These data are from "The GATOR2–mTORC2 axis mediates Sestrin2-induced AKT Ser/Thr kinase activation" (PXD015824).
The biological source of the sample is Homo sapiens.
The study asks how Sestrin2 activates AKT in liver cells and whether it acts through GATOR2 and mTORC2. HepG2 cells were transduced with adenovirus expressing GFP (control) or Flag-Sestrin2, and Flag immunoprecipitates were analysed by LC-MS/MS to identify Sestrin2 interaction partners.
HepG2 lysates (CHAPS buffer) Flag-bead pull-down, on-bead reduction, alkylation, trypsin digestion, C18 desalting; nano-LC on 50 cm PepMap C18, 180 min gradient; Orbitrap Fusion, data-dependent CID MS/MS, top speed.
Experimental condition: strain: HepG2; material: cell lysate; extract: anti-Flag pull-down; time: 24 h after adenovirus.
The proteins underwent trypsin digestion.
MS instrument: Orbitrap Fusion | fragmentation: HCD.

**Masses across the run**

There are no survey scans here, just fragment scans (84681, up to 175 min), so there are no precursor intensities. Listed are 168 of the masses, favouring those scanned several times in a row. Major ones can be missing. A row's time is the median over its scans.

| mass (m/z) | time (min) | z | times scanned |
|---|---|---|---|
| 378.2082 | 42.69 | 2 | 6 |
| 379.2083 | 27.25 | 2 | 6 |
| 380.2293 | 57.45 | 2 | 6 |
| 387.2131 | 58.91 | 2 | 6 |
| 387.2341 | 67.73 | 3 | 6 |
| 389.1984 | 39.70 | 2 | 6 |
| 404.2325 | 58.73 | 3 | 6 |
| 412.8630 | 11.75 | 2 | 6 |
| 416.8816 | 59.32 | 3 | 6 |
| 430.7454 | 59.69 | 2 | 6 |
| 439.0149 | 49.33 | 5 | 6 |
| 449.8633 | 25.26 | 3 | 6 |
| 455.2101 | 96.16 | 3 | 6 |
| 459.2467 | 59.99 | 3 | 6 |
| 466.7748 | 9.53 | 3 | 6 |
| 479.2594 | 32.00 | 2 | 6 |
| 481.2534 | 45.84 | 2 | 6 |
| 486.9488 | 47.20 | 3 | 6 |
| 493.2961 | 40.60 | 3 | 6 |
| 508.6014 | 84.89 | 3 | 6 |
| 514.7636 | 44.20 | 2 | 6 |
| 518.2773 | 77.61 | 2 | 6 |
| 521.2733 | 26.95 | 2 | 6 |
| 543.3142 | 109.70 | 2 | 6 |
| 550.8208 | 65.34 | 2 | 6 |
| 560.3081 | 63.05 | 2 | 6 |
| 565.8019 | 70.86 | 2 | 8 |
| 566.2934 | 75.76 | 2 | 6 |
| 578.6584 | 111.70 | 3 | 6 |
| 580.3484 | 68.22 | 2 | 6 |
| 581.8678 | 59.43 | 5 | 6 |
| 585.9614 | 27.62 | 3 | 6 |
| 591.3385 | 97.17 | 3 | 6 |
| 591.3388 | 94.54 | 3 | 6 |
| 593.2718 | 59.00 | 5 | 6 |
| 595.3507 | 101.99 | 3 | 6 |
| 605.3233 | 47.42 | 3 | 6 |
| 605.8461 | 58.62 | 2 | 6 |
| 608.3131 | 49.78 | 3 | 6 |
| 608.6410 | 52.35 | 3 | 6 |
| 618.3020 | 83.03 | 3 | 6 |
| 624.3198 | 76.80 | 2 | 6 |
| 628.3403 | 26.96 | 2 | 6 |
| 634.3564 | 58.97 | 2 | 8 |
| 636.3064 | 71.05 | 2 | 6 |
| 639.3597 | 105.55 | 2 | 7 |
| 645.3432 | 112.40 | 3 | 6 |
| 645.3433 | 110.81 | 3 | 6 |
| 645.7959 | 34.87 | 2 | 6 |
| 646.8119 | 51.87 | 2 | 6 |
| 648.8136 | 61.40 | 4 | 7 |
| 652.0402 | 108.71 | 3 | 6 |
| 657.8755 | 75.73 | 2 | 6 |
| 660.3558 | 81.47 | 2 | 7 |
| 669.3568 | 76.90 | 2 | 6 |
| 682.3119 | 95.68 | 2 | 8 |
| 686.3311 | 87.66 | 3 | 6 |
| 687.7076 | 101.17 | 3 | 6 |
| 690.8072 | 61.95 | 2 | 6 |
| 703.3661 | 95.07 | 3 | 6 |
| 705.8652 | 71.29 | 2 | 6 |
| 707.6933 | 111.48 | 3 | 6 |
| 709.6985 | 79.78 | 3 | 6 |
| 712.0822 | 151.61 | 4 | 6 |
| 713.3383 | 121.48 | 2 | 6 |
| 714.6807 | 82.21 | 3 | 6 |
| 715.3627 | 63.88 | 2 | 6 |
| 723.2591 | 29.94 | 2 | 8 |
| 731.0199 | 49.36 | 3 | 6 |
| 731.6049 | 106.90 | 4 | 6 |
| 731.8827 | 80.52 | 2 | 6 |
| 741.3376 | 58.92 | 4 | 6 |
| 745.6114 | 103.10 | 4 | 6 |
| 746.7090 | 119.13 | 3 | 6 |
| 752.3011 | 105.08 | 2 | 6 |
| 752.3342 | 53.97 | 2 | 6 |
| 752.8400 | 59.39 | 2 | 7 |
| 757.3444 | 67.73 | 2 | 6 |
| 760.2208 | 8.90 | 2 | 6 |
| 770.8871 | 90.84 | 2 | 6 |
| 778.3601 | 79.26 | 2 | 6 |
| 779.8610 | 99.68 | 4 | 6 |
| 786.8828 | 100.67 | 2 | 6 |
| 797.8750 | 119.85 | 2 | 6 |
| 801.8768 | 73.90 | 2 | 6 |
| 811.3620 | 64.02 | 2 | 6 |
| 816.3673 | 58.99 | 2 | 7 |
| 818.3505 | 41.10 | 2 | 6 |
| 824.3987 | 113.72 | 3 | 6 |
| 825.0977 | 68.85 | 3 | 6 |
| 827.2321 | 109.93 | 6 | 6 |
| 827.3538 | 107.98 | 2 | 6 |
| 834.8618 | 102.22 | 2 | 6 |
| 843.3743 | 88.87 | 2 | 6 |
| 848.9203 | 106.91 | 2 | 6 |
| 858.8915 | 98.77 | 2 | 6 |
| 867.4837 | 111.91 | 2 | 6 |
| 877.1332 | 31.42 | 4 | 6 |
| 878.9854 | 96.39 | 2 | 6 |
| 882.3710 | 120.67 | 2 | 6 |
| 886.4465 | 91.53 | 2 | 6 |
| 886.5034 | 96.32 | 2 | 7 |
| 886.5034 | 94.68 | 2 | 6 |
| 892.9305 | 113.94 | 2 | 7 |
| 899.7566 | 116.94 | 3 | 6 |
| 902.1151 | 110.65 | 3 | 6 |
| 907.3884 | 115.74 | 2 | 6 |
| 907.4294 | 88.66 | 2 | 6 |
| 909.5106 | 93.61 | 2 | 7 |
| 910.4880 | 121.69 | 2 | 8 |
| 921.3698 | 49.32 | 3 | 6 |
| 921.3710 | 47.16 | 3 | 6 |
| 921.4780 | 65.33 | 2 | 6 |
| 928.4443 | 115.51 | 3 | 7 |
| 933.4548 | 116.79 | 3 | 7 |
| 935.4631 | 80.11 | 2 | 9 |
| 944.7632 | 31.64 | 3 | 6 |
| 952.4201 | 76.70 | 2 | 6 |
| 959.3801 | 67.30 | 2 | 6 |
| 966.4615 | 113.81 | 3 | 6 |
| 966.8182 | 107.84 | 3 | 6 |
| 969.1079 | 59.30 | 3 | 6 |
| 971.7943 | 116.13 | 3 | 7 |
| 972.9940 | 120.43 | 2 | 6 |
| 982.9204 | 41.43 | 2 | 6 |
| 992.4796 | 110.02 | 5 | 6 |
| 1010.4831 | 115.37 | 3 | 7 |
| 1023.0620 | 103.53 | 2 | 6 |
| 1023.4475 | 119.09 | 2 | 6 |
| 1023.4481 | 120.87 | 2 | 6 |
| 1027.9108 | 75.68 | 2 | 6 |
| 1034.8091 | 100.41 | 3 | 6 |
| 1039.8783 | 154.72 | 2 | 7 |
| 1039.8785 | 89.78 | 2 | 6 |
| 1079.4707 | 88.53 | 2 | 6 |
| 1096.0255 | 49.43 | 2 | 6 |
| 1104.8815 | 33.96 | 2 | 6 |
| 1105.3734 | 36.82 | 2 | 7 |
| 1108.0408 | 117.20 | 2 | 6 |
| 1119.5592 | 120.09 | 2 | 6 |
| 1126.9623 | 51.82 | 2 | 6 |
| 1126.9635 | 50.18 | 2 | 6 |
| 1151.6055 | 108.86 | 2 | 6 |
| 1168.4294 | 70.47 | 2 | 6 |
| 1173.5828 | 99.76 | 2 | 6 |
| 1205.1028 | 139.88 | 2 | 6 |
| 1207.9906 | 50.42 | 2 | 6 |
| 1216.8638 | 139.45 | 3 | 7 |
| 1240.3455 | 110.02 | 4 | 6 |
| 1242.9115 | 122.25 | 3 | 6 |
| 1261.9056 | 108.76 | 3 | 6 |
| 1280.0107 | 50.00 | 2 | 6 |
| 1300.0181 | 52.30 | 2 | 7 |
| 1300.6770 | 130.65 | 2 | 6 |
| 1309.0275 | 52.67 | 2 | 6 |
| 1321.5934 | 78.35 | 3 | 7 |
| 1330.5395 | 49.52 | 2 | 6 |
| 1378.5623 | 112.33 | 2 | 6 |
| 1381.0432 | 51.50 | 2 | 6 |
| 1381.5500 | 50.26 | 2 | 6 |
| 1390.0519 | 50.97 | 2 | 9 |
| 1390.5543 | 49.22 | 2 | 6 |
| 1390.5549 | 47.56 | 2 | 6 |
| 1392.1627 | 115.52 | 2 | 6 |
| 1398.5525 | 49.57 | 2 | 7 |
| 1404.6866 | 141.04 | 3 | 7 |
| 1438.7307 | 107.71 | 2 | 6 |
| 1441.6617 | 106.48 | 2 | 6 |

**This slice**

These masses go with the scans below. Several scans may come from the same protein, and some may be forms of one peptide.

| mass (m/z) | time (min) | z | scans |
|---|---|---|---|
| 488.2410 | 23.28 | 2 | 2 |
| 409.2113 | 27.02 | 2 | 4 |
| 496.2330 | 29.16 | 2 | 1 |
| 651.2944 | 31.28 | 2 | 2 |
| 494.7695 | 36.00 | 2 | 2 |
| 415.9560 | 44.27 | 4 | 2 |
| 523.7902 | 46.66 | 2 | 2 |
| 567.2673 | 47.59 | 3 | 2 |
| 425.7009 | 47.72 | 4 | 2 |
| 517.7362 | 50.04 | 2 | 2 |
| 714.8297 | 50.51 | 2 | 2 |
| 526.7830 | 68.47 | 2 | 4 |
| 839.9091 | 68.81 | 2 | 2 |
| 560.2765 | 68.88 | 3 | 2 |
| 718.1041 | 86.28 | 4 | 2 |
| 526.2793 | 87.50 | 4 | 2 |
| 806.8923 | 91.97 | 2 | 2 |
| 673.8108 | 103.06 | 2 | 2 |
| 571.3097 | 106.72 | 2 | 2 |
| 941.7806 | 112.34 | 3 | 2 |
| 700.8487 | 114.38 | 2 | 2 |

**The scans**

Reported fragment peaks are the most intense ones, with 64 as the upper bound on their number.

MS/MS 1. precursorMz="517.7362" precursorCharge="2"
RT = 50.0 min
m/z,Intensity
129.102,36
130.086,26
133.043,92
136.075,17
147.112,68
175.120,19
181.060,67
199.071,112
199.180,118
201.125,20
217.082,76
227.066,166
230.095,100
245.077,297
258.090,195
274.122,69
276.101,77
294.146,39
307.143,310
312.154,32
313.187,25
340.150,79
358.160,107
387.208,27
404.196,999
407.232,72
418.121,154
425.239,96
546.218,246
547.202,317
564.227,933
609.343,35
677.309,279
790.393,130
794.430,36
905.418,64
Top hit: EDLIC[Carbamidomethyl]PC[Carbamidomethyl]K
Estimated confidence: very strong, 99%
Lower-ranked matches: none found
Protein: Rho-associated protein kinase 1 (ROCK1, Q13464)
Ion assignments: 147.112 y1+, 307.143 y2+, 404.196 y3+, 564.227 y4+, 677.309 y5+, 790.393 y6+, 905.418 y7+, 245.077 b2+, 358.160 b3+, 129.102 y1-H2O+, 130.086 y1-NH3+, 546.218 y4-H2O+, 547.202 y4-NH3+, 227.066 b2-H2O+, 340.150 b3-H2O+, 217.082 a2+, 230.095 internal C[Carbamidomethyl]P-CO, 258.090 internal C[Carbamidomethyl]P, 274.122 internal IC[Carbamidomethyl], 387.208 internal LIC[Carbamidomethyl], 418.121 internal C[Carbamidomethyl]PC[Carbamidomethyl], 133.043 Imm-C(cam)

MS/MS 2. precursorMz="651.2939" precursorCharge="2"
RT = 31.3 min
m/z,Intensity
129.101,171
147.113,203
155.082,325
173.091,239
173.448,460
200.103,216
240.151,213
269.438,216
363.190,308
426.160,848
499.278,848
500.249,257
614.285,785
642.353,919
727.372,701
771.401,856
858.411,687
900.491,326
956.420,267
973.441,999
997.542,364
Top hit: EAQDMLNHSEK
Estimated confidence: very strong, 99%
Lower-ranked matches: none found
Protein: Rho-associated protein kinase 1 (ROCK1, Q13464)
Ion assignments: 147.113 y1+, 363.190 y3+, 500.249 y4+, 614.285 y5+, 727.372 y6+, 858.411 y7+, 973.441 y8+, 129.101 y1-H2O+, 956.420 y8-NH3+, 426.160 b4-H2O+, 173.091 a2+, 200.103 internal AQ

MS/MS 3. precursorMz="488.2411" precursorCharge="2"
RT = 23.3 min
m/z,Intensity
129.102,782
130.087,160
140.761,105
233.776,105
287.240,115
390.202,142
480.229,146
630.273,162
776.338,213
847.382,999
Top hit: KAEQENEK
Estimated confidence: strong, 90%
Lower-ranked matches: none found
Protein: Rho-associated protein kinase 1 (ROCK1, Q13464)
Ion assignments: 390.202 y3+, 776.338 y6+, 847.382 y7+, 129.102 y1-H2O+, 130.087 y1-NH3+, 630.273 y5-NH3+

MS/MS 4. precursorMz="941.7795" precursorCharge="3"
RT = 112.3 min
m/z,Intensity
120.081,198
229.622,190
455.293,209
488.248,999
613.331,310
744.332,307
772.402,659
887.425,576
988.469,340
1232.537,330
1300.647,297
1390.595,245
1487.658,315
Top hit: LLDLSDSTSVASFPSADETDGNLPESR
Estimated confidence: strong, 90%
Lower-ranked matches: none found
Protein: Rho-associated protein kinase 1 (ROCK1, Q13464)
Ion assignments: 488.248 y4+, 772.402 y7+, 887.425 y8+, 988.469 y9+, 1232.537 y11+, 1390.595 y13+, 1487.658 y14+, 744.332 y14++, 455.293 b4+, 120.081 Imm-F

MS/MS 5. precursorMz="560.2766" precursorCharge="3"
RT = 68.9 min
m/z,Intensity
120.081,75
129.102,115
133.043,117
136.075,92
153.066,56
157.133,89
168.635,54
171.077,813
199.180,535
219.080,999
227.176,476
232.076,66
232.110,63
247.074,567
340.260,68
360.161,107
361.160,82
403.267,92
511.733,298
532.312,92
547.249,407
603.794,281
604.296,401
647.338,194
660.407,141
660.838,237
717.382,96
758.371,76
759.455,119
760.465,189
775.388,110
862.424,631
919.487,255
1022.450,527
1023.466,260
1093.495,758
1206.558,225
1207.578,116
Top hit: DMLLLAC[Carbamidomethyl]SQDEQKK
Estimated confidence: very strong, 99%
Lower-ranked matches: none found
Protein: Rho-associated protein kinase 1 (ROCK1, Q13464)
Ion assignments: 403.267 y3+, 532.312 y4+, 647.338 y5+, 775.388 y6+, 862.424 y7+, 1022.450 y8+, 511.733 y8++, 1093.495 y9+, 547.249 y9++, 1206.558 y10+, 603.794 y10++, 247.074 b2+, 360.161 b3+, 129.102 y1-H2O+, 758.371 y6-NH3+, 219.080 a2+, 199.180 internal LL-CO, 227.176 internal LL, 232.076 internal AC[Carbamidomethyl], 340.260 internal LLL, 133.043 Imm-C(cam), 604.296 y10++ isotope

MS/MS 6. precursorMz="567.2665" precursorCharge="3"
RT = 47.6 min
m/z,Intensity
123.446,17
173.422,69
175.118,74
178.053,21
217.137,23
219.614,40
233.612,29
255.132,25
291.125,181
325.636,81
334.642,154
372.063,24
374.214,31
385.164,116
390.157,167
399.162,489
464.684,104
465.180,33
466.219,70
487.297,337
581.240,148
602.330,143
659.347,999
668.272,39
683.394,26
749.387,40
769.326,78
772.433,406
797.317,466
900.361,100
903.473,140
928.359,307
Top hit: DRGHDSEMIGDLQAR
Estimated confidence: very strong, 99%
Lower-ranked matches: none found
Protein: Rho-associated protein kinase 1 (ROCK1, Q13464)
Ion assignments: 175.118 y1+, 374.214 y3+, 487.297 y4+, 602.330 y5+, 659.347 y6+, 772.433 y7+, 903.473 y8+, 466.219 b4+, 233.612 b4++, 581.240 b5+, 291.125 b5++, 668.272 b6+, 334.642 b6++, 797.317 b7+, 399.162 b7++, 928.359 b8+, 464.684 b8++, 325.636 b6-H2O++, 390.157 b7-H2O++, 769.326 a7+, 900.361 a8+

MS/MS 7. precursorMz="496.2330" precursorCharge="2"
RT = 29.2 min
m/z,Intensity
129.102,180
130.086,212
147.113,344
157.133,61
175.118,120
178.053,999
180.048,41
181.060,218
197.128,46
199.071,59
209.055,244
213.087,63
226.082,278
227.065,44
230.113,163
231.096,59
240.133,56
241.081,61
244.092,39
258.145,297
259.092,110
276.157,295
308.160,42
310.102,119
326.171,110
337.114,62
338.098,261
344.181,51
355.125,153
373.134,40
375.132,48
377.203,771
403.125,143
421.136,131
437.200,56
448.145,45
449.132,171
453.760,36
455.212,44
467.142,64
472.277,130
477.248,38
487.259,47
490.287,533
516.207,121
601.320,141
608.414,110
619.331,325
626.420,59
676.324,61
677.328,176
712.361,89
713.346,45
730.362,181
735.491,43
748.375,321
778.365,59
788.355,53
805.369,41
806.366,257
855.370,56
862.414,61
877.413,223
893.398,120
Top hit: ENEELTEK
Estimated confidence: very strong, 99%
Lower-ranked matches: none found
Protein: Rho-associated protein kinase 1 (ROCK1, Q13464)
Ion assignments: 147.113 y1+, 276.157 y2+, 377.203 y3+, 490.287 y4+, 619.331 y5+, 748.375 y6+, 862.414 y7+, 244.092 b2+, 373.134 b3+, 129.102 y1-H2O+, 130.086 y1-NH3+, 258.145 y2-H2O+, 472.277 y4-H2O+, 601.320 y5-H2O+, 730.362 y6-H2O+, 226.082 b2-H2O+, 227.065 b2-NH3+, 355.125 b3-H2O+, 213.087 internal TE-H2O, 231.096 internal TE, 241.081 internal EE-H2O, 259.092 internal EE, 326.171 internal ELT-H2O, 344.181 internal ELT

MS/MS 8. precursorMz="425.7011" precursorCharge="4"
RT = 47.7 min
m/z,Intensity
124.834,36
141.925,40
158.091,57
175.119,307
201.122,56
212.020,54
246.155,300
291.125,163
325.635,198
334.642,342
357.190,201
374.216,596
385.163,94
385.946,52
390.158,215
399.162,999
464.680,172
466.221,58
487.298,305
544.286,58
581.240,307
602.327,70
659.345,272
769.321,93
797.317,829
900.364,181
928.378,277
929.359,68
Same neutral mass as scan 6, at another charge and at about the same time. Shared peaks include that scan's b7+, b7++, b8++, y1+, y3+, y4+, y5+ and y6+.
Top hit: DRGHDSEMIGDLQAR
Estimated confidence: very strong, 99%
Lower-ranked matches: none found
Protein: Rho-associated protein kinase 1 (ROCK1, Q13464)
Ion assignments: 175.119 y1+, 246.155 y2+, 374.216 y3+, 487.298 y4+, 602.327 y5+, 659.345 y6+, 466.221 b4+, 581.240 b5+, 291.125 b5++, 334.642 b6++, 797.317 b7+, 399.162 b7++, 464.680 b8++, 158.091 y1-NH3+, 357.190 y3-NH3+, 325.635 b6-H2O++, 390.158 b7-H2O++, 769.321 a7+

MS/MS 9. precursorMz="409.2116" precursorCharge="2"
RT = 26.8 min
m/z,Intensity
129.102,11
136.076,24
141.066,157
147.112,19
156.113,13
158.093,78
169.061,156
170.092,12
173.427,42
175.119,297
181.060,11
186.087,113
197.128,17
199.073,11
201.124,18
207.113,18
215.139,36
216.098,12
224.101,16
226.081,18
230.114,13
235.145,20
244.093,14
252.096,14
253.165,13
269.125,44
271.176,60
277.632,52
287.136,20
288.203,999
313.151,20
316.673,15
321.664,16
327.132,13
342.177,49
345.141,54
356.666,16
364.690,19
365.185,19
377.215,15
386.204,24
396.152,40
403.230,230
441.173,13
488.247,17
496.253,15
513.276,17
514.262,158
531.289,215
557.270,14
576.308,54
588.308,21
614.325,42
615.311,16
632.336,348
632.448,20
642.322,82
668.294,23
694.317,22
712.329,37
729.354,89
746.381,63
Top hit: ANTQDLR
Estimated confidence: very strong, 99%
Lower-ranked matches: none found
Protein: Rho-associated protein kinase 1 (ROCK1, Q13464)
Ion assignments: 175.119 y1+, 288.203 y2+, 403.230 y3+, 531.289 y4+, 632.336 y5+, 316.673 y5++, 746.381 y6+, 186.087 b2+, 287.136 b3+, 271.176 y2-NH3+, 386.204 y3-NH3+, 513.276 y4-H2O+, 514.262 y4-NH3+, 614.325 y5-H2O+, 615.311 y5-NH3+, 729.354 y6-NH3+, 364.690 y6-H2O++, 169.061 b2-NH3+, 269.125 b3-H2O+, 158.093 a2+, 216.098 internal NT, 230.114 internal TQ, 244.093 internal QD, 327.132 internal TQD-H2O, 345.141 internal TQD

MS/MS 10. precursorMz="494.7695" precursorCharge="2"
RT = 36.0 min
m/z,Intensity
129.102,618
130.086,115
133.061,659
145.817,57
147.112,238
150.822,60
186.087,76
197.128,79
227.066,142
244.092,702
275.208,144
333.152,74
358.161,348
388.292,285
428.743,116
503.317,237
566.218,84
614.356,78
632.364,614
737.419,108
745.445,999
Top hit: DQLEDLKK
Estimated confidence: very strong, 99%
Lower-ranked matches: none found
Protein: Rho-associated protein kinase 1 (ROCK1, Q13464) (or a close relative)
Ion assignments: 147.112 y1+, 275.208 y2+, 388.292 y3+, 503.317 y4+, 632.364 y5+, 745.445 y6+, 244.092 b2+, 129.102 y1-H2O+, 130.086 y1-NH3+, 614.356 y5-H2O+, 428.743 y7-NH3++, 227.066 b2-NH3+, 358.161 internal LED

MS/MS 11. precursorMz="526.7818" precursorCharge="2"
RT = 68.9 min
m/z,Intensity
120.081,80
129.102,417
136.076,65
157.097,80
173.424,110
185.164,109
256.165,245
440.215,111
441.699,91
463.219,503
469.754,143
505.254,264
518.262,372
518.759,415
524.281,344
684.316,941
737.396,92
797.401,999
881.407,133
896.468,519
Top hit: GVVLC[Carbamidomethyl]TFTR
Estimated confidence: very strong, 99%
Lower-ranked matches: none found
Protein: Small ribosomal subunit protein uS12m (MRPS12, O15235)
Ion assignments: 524.281 y4+, 684.316 y5+, 797.401 y6+, 896.468 y7+, 157.097 b2+, 256.165 b3+, 129.102 a2+, 518.262 parent-NH3++, 120.081 Imm-F

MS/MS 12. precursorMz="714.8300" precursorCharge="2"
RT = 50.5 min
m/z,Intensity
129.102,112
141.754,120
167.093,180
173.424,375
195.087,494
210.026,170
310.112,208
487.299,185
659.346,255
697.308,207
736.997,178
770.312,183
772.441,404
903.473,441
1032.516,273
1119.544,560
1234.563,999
Against scan 8, this peptide measures about 271.13 Da lighter. The peaks in common include that scan's y4+ and y6+. Moved by the same mass: scan 8's b4+ to 195.087 (b2+ here), b5+ to 310.112 (b3+ here).
Top hit: GHDSEMIGDLQAR
Estimated confidence: very strong, 99%
Lower-ranked matches: none found
Protein: Rho-associated protein kinase 1 (ROCK1, Q13464)
Ion assignments: 487.299 y4+, 659.346 y6+, 772.441 y7+, 903.473 y8+, 1032.516 y9+, 1119.544 y10+, 1234.563 y11+, 195.087 b2+, 310.112 b3+, 770.312 b7+, 167.093 a2+

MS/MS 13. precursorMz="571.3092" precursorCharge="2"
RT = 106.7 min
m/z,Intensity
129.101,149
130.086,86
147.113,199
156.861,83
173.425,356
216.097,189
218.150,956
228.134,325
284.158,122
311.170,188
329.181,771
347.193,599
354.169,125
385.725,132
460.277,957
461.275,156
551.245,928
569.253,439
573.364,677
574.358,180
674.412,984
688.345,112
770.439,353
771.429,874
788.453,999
Top hit: [Gln->pyro-Glu]-QEINTLLEAK
Estimated confidence: very strong, 99%
Lower-ranked matches: none found
Protein: Rho-associated protein kinase 1 (ROCK1, Q13464)
Ion assignments: 147.113 y1+, 218.150 y2+, 347.193 y3+, 460.277 y4+, 573.364 y5+, 674.412 y6+, 788.453 y7+, 354.169 b3+, 569.253 b5+, 129.101 y1-H2O+, 130.086 y1-NH3+, 329.181 y3-H2O+, 770.439 y7-H2O+, 771.429 y7-NH3+, 385.725 y7-H2O++, 551.245 b5-H2O+, 216.097 internal NT, 228.134 internal IN

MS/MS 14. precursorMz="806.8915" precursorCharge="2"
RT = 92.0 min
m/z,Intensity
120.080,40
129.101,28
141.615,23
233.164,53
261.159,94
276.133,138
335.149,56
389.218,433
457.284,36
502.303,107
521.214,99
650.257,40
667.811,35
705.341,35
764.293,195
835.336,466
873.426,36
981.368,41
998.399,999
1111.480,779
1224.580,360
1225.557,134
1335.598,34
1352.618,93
Top hit: IFQILYANEGEC[Carbamidomethyl]R
Estimated confidence: very strong, 99%
Lower-ranked matches: none found
Protein: Rho-associated protein kinase 1 (ROCK1, Q13464)
Ion assignments: 335.149 y2+, 521.214 y4+, 650.257 y5+, 764.293 y6+, 835.336 y7+, 998.399 y8+, 1111.480 y9+, 1352.618 y11+, 261.159 b2+, 389.218 b3+, 502.303 b4+, 981.368 y8-NH3+, 1335.598 y11-NH3+, 667.811 y11-H2O++, 233.164 a2+, 276.133 internal FQ, 120.080 Imm-F

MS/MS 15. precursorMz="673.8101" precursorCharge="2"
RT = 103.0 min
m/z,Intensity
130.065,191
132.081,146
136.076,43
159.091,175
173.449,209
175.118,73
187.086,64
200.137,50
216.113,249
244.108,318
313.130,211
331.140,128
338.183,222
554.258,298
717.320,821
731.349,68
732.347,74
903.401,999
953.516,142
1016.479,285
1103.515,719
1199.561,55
Top hit: GWSLWYSEYR
Estimated confidence: very strong, 99%
Lower-ranked matches: none found
Protein: Elongation factor 1-gamma (EEF1G, P26641)
Ion assignments: 175.118 y1+, 338.183 y2+, 554.258 y4+, 717.320 y5+, 903.401 y6+, 1016.479 y7+, 1103.515 y8+, 244.108 b2+, 331.140 b3+, 313.130 b3-H2O+, 216.113 a2+, 136.076 Imm-Y, 159.091 Imm-W

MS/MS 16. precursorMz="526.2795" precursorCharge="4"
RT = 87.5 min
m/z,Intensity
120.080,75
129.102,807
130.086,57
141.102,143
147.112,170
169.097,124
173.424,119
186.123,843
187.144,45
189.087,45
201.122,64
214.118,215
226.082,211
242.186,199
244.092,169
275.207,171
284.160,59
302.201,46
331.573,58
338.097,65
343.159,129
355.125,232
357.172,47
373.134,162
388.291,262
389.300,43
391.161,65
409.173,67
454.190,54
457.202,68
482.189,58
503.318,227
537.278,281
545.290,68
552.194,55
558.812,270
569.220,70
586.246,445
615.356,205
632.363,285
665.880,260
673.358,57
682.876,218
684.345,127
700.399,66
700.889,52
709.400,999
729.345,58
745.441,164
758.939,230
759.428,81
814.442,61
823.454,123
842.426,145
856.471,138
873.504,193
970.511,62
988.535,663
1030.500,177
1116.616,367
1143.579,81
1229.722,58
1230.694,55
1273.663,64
Compared with scan 10, this peptide measures about 1113.56 Da heavier. Recurring here: that scan's y1+, y2+, y3+, y4+, y5+ and y6+.
Top hit: NVENEVSTLKDQLEDLKK
Estimated confidence: very strong, 99%
Lower-ranked matches: none found
Protein: Rho-associated protein kinase 1 (ROCK1, Q13464)
Ion assignments: 147.112 y1+, 275.207 y2+, 388.291 y3+, 503.318 y4+, 632.363 y5+, 745.441 y6+, 873.504 y7+, 988.535 y8+, 1116.616 y9+, 558.812 y9++, 1229.722 y10+, 615.356 y10++, 665.880 y11++, 709.400 y12++, 758.939 y13++, 823.454 y14++, 214.118 b2+, 343.159 b3+, 457.202 b4+, 586.246 b5+, 129.102 y1-H2O+, 130.086 y1-NH3+, 856.471 y7-NH3+, 970.511 y8-H2O+, 700.399 y12-H2O++, 700.889 y12-NH3++, 814.442 y14-H2O++, 569.220 b5-NH3+, 186.123 a2+, 189.087 internal ST, 226.082 internal EN-H2O, 242.186 internal LK, 244.092 internal EN, 355.125 internal ENE-H2O, 373.134 internal ENE

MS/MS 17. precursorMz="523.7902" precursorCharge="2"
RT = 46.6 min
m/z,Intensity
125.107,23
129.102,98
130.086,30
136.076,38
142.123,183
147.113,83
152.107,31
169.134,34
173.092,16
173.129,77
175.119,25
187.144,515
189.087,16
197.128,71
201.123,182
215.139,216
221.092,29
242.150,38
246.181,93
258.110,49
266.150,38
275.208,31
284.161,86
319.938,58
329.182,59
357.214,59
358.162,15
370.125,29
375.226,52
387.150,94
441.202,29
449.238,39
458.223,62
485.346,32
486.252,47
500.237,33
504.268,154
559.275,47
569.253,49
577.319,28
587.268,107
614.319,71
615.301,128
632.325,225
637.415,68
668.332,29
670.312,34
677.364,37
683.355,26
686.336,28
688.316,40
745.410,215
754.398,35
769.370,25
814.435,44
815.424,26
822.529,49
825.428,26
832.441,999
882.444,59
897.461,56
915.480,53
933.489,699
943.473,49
Top hit: ITSLQEEVK
Estimated confidence: very strong, 99%
Lower-ranked matches: none found
Protein: Rho-associated protein kinase 1 (ROCK1, Q13464)
Ion assignments: 147.113 y1+, 246.181 y2+, 375.226 y3+, 504.268 y4+, 632.325 y5+, 745.410 y6+, 832.441 y7+, 933.489 y8+, 215.139 b2+, 129.102 y1-H2O+, 130.086 y1-NH3+, 357.214 y3-H2O+, 486.252 y4-H2O+, 614.319 y5-H2O+, 615.301 y5-NH3+, 814.435 y7-H2O+, 915.480 y8-H2O+, 197.128 b2-H2O+, 284.161 b3-H2O+, 187.144 a2+, 173.129 internal SL-CO, 189.087 internal TS, 201.123 internal SL, 242.150 internal LQ, 258.110 internal QE, 329.182 internal SLQ, 358.162 internal EEV, 387.150 internal QEE, 458.223 internal SLQE, 500.237 internal LQEE

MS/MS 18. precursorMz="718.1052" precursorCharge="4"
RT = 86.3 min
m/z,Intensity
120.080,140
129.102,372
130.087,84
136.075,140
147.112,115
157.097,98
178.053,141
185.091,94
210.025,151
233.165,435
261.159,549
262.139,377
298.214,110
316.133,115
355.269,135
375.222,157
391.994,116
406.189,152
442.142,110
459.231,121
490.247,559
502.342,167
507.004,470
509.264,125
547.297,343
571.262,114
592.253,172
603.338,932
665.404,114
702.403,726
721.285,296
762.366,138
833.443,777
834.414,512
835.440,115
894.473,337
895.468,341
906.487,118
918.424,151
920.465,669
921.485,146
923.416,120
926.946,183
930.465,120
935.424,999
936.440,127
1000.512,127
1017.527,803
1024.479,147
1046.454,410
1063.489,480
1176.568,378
Top hit: KILFYNDEQDKEQSNPSMVLDIDK
Estimated confidence: very strong, 99%
Lower-ranked matches: none found
Protein: Rho-associated protein kinase 1 (ROCK1, Q13464)
Ion assignments: 147.112 y1+, 262.139 y2+, 375.222 y3+, 490.247 y4+, 603.338 y5+, 702.403 y6+, 833.443 y7+, 920.465 y8+, 1017.527 y9+, 509.264 y9++, 355.269 b3+, 502.342 b4+, 665.404 b5+, 894.473 b7+, 762.366 b12++, 926.946 b15++, 129.102 y1-H2O+, 130.087 y1-NH3+, 1000.512 y9-NH3+, 918.424 b15-NH3++, 157.097 internal PS-CO, 185.091 internal PS, 233.165 internal LF-CO, 261.159 internal LF, 316.133 internal PSM, 120.080 Imm-F, 136.075 Imm-Y

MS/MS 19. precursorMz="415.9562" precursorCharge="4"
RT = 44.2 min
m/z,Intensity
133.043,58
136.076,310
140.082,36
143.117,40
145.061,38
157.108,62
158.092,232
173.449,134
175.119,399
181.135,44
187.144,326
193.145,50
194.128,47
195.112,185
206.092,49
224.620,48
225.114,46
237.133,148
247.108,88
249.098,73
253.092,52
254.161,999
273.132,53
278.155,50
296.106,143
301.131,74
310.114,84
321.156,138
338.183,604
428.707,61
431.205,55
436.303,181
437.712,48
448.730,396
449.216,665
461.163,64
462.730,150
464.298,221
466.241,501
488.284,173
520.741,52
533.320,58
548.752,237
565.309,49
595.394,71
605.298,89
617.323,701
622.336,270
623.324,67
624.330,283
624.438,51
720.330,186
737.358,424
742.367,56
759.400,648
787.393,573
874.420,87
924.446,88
Top hit: no peptide assigned

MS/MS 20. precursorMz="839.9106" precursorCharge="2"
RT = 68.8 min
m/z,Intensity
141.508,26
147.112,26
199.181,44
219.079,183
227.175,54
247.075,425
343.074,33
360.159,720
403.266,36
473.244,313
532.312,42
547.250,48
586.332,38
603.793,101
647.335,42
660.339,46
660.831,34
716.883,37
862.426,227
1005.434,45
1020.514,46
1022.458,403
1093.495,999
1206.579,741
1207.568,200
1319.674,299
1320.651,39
Same neutral mass as scan 5, in a different charge state and at about the same time. Shared peaks include scan 5's y4+, y5+, y7+, y8+, y9+, y9++, y10+ and y10++.
Top hit: DMLLLAC[Carbamidomethyl]SQDEQKK
Estimated confidence: very strong, 99%
Lower-ranked matches: none found
Protein: Rho-associated protein kinase 1 (ROCK1, Q13464)
Ion assignments: 147.112 y1+, 403.266 y3+, 532.312 y4+, 647.335 y5+, 862.426 y7+, 1022.458 y8+, 1093.495 y9+, 547.250 y9++, 1206.579 y10+, 603.793 y10++, 1319.674 y11+, 660.339 y11++, 716.883 y12++, 247.075 b2+, 360.159 b3+, 473.244 b4+, 586.332 b5+, 1005.434 y8-NH3+, 219.079 a2+, 199.181 internal LL-CO, 227.175 internal LL

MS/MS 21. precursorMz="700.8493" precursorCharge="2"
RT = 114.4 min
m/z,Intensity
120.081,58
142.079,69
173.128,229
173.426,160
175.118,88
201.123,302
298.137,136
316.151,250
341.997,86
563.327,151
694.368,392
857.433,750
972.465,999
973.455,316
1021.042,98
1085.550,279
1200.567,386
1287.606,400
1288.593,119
Top hit: LSDLDYMQFIR
Estimated confidence: very strong, 99%
Lower-ranked matches: none found
Protein: Small ribosomal subunit protein uS9m (MRPS9, P82933)
Ion assignments: 175.118 y1+, 563.327 y4+, 694.368 y5+, 857.433 y6+, 972.465 y7+, 1085.550 y8+, 1200.567 y9+, 1287.606 y10+, 201.123 b2+, 316.151 b3+, 298.137 b3-H2O+, 173.128 a2+, 120.081 Imm-F

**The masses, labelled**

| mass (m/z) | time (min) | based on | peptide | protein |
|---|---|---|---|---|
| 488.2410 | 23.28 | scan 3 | KAEQENEK | ROCK1 |
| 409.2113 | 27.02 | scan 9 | ANTQDLR | ROCK1 |
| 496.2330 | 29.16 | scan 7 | ENEELTEK | ROCK1 |
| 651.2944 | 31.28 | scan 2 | EAQDMLNHSEK | ROCK1 |
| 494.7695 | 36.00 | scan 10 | DQLEDLKK | ROCK1 (or a close relative) |
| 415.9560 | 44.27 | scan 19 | not assigned | - |
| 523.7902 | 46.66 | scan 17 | ITSLQEEVK | ROCK1 |
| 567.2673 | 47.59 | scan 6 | DRGHDSEMIGDLQAR | ROCK1 |
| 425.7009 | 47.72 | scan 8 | DRGHDSEMIGDLQAR | ROCK1 |
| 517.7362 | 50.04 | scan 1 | EDLIC[Carbamidomethyl]PC[Carbamidomethyl]K | ROCK1 |
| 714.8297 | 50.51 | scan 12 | GHDSEMIGDLQAR | ROCK1 |
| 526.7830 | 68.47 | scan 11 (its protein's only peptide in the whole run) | GVVLC[Carbamidomethyl]TFTR | MRPS12 (rests on one peptide) |
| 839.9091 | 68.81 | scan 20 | DMLLLAC[Carbamidomethyl]SQDEQKK | ROCK1 |
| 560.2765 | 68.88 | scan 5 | DMLLLAC[Carbamidomethyl]SQDEQKK | ROCK1 |
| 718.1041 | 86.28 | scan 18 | KILFYNDEQDKEQSNPSMVLDIDK | ROCK1 |
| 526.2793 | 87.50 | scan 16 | NVENEVSTLKDQLEDLKK | ROCK1 |
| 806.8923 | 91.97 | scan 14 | IFQILYANEGEC[Carbamidomethyl]R | ROCK1 |
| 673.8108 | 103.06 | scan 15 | GWSLWYSEYR | EEF1G |
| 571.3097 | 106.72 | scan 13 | [Gln->pyro-Glu]-QEINTLLEAK | ROCK1 |
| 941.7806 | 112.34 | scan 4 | LLDLSDSTSVASFPSADETDGNLPESR | ROCK1 |
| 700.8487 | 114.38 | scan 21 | LSDLDYMQFIR | MRPS9 |

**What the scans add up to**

- Scans 1, 2, 3, 4, 5, 6, 7, 8, 9, 10, 12, 13, 14, 16, 17, 18 and 20: 15 peptides of Rho-associated protein kinase 1 (ROCK1, Q13464). These scans cover residues 501-508, 511-528, 616-639, 654-664, 809-818, 958-965, 1022-1028, 1094-1120, 1149-1172, 1195-1207, 1277-1284 and 1294-1307 of its 1354 residues. 1 of the peptides could also come from a close relative.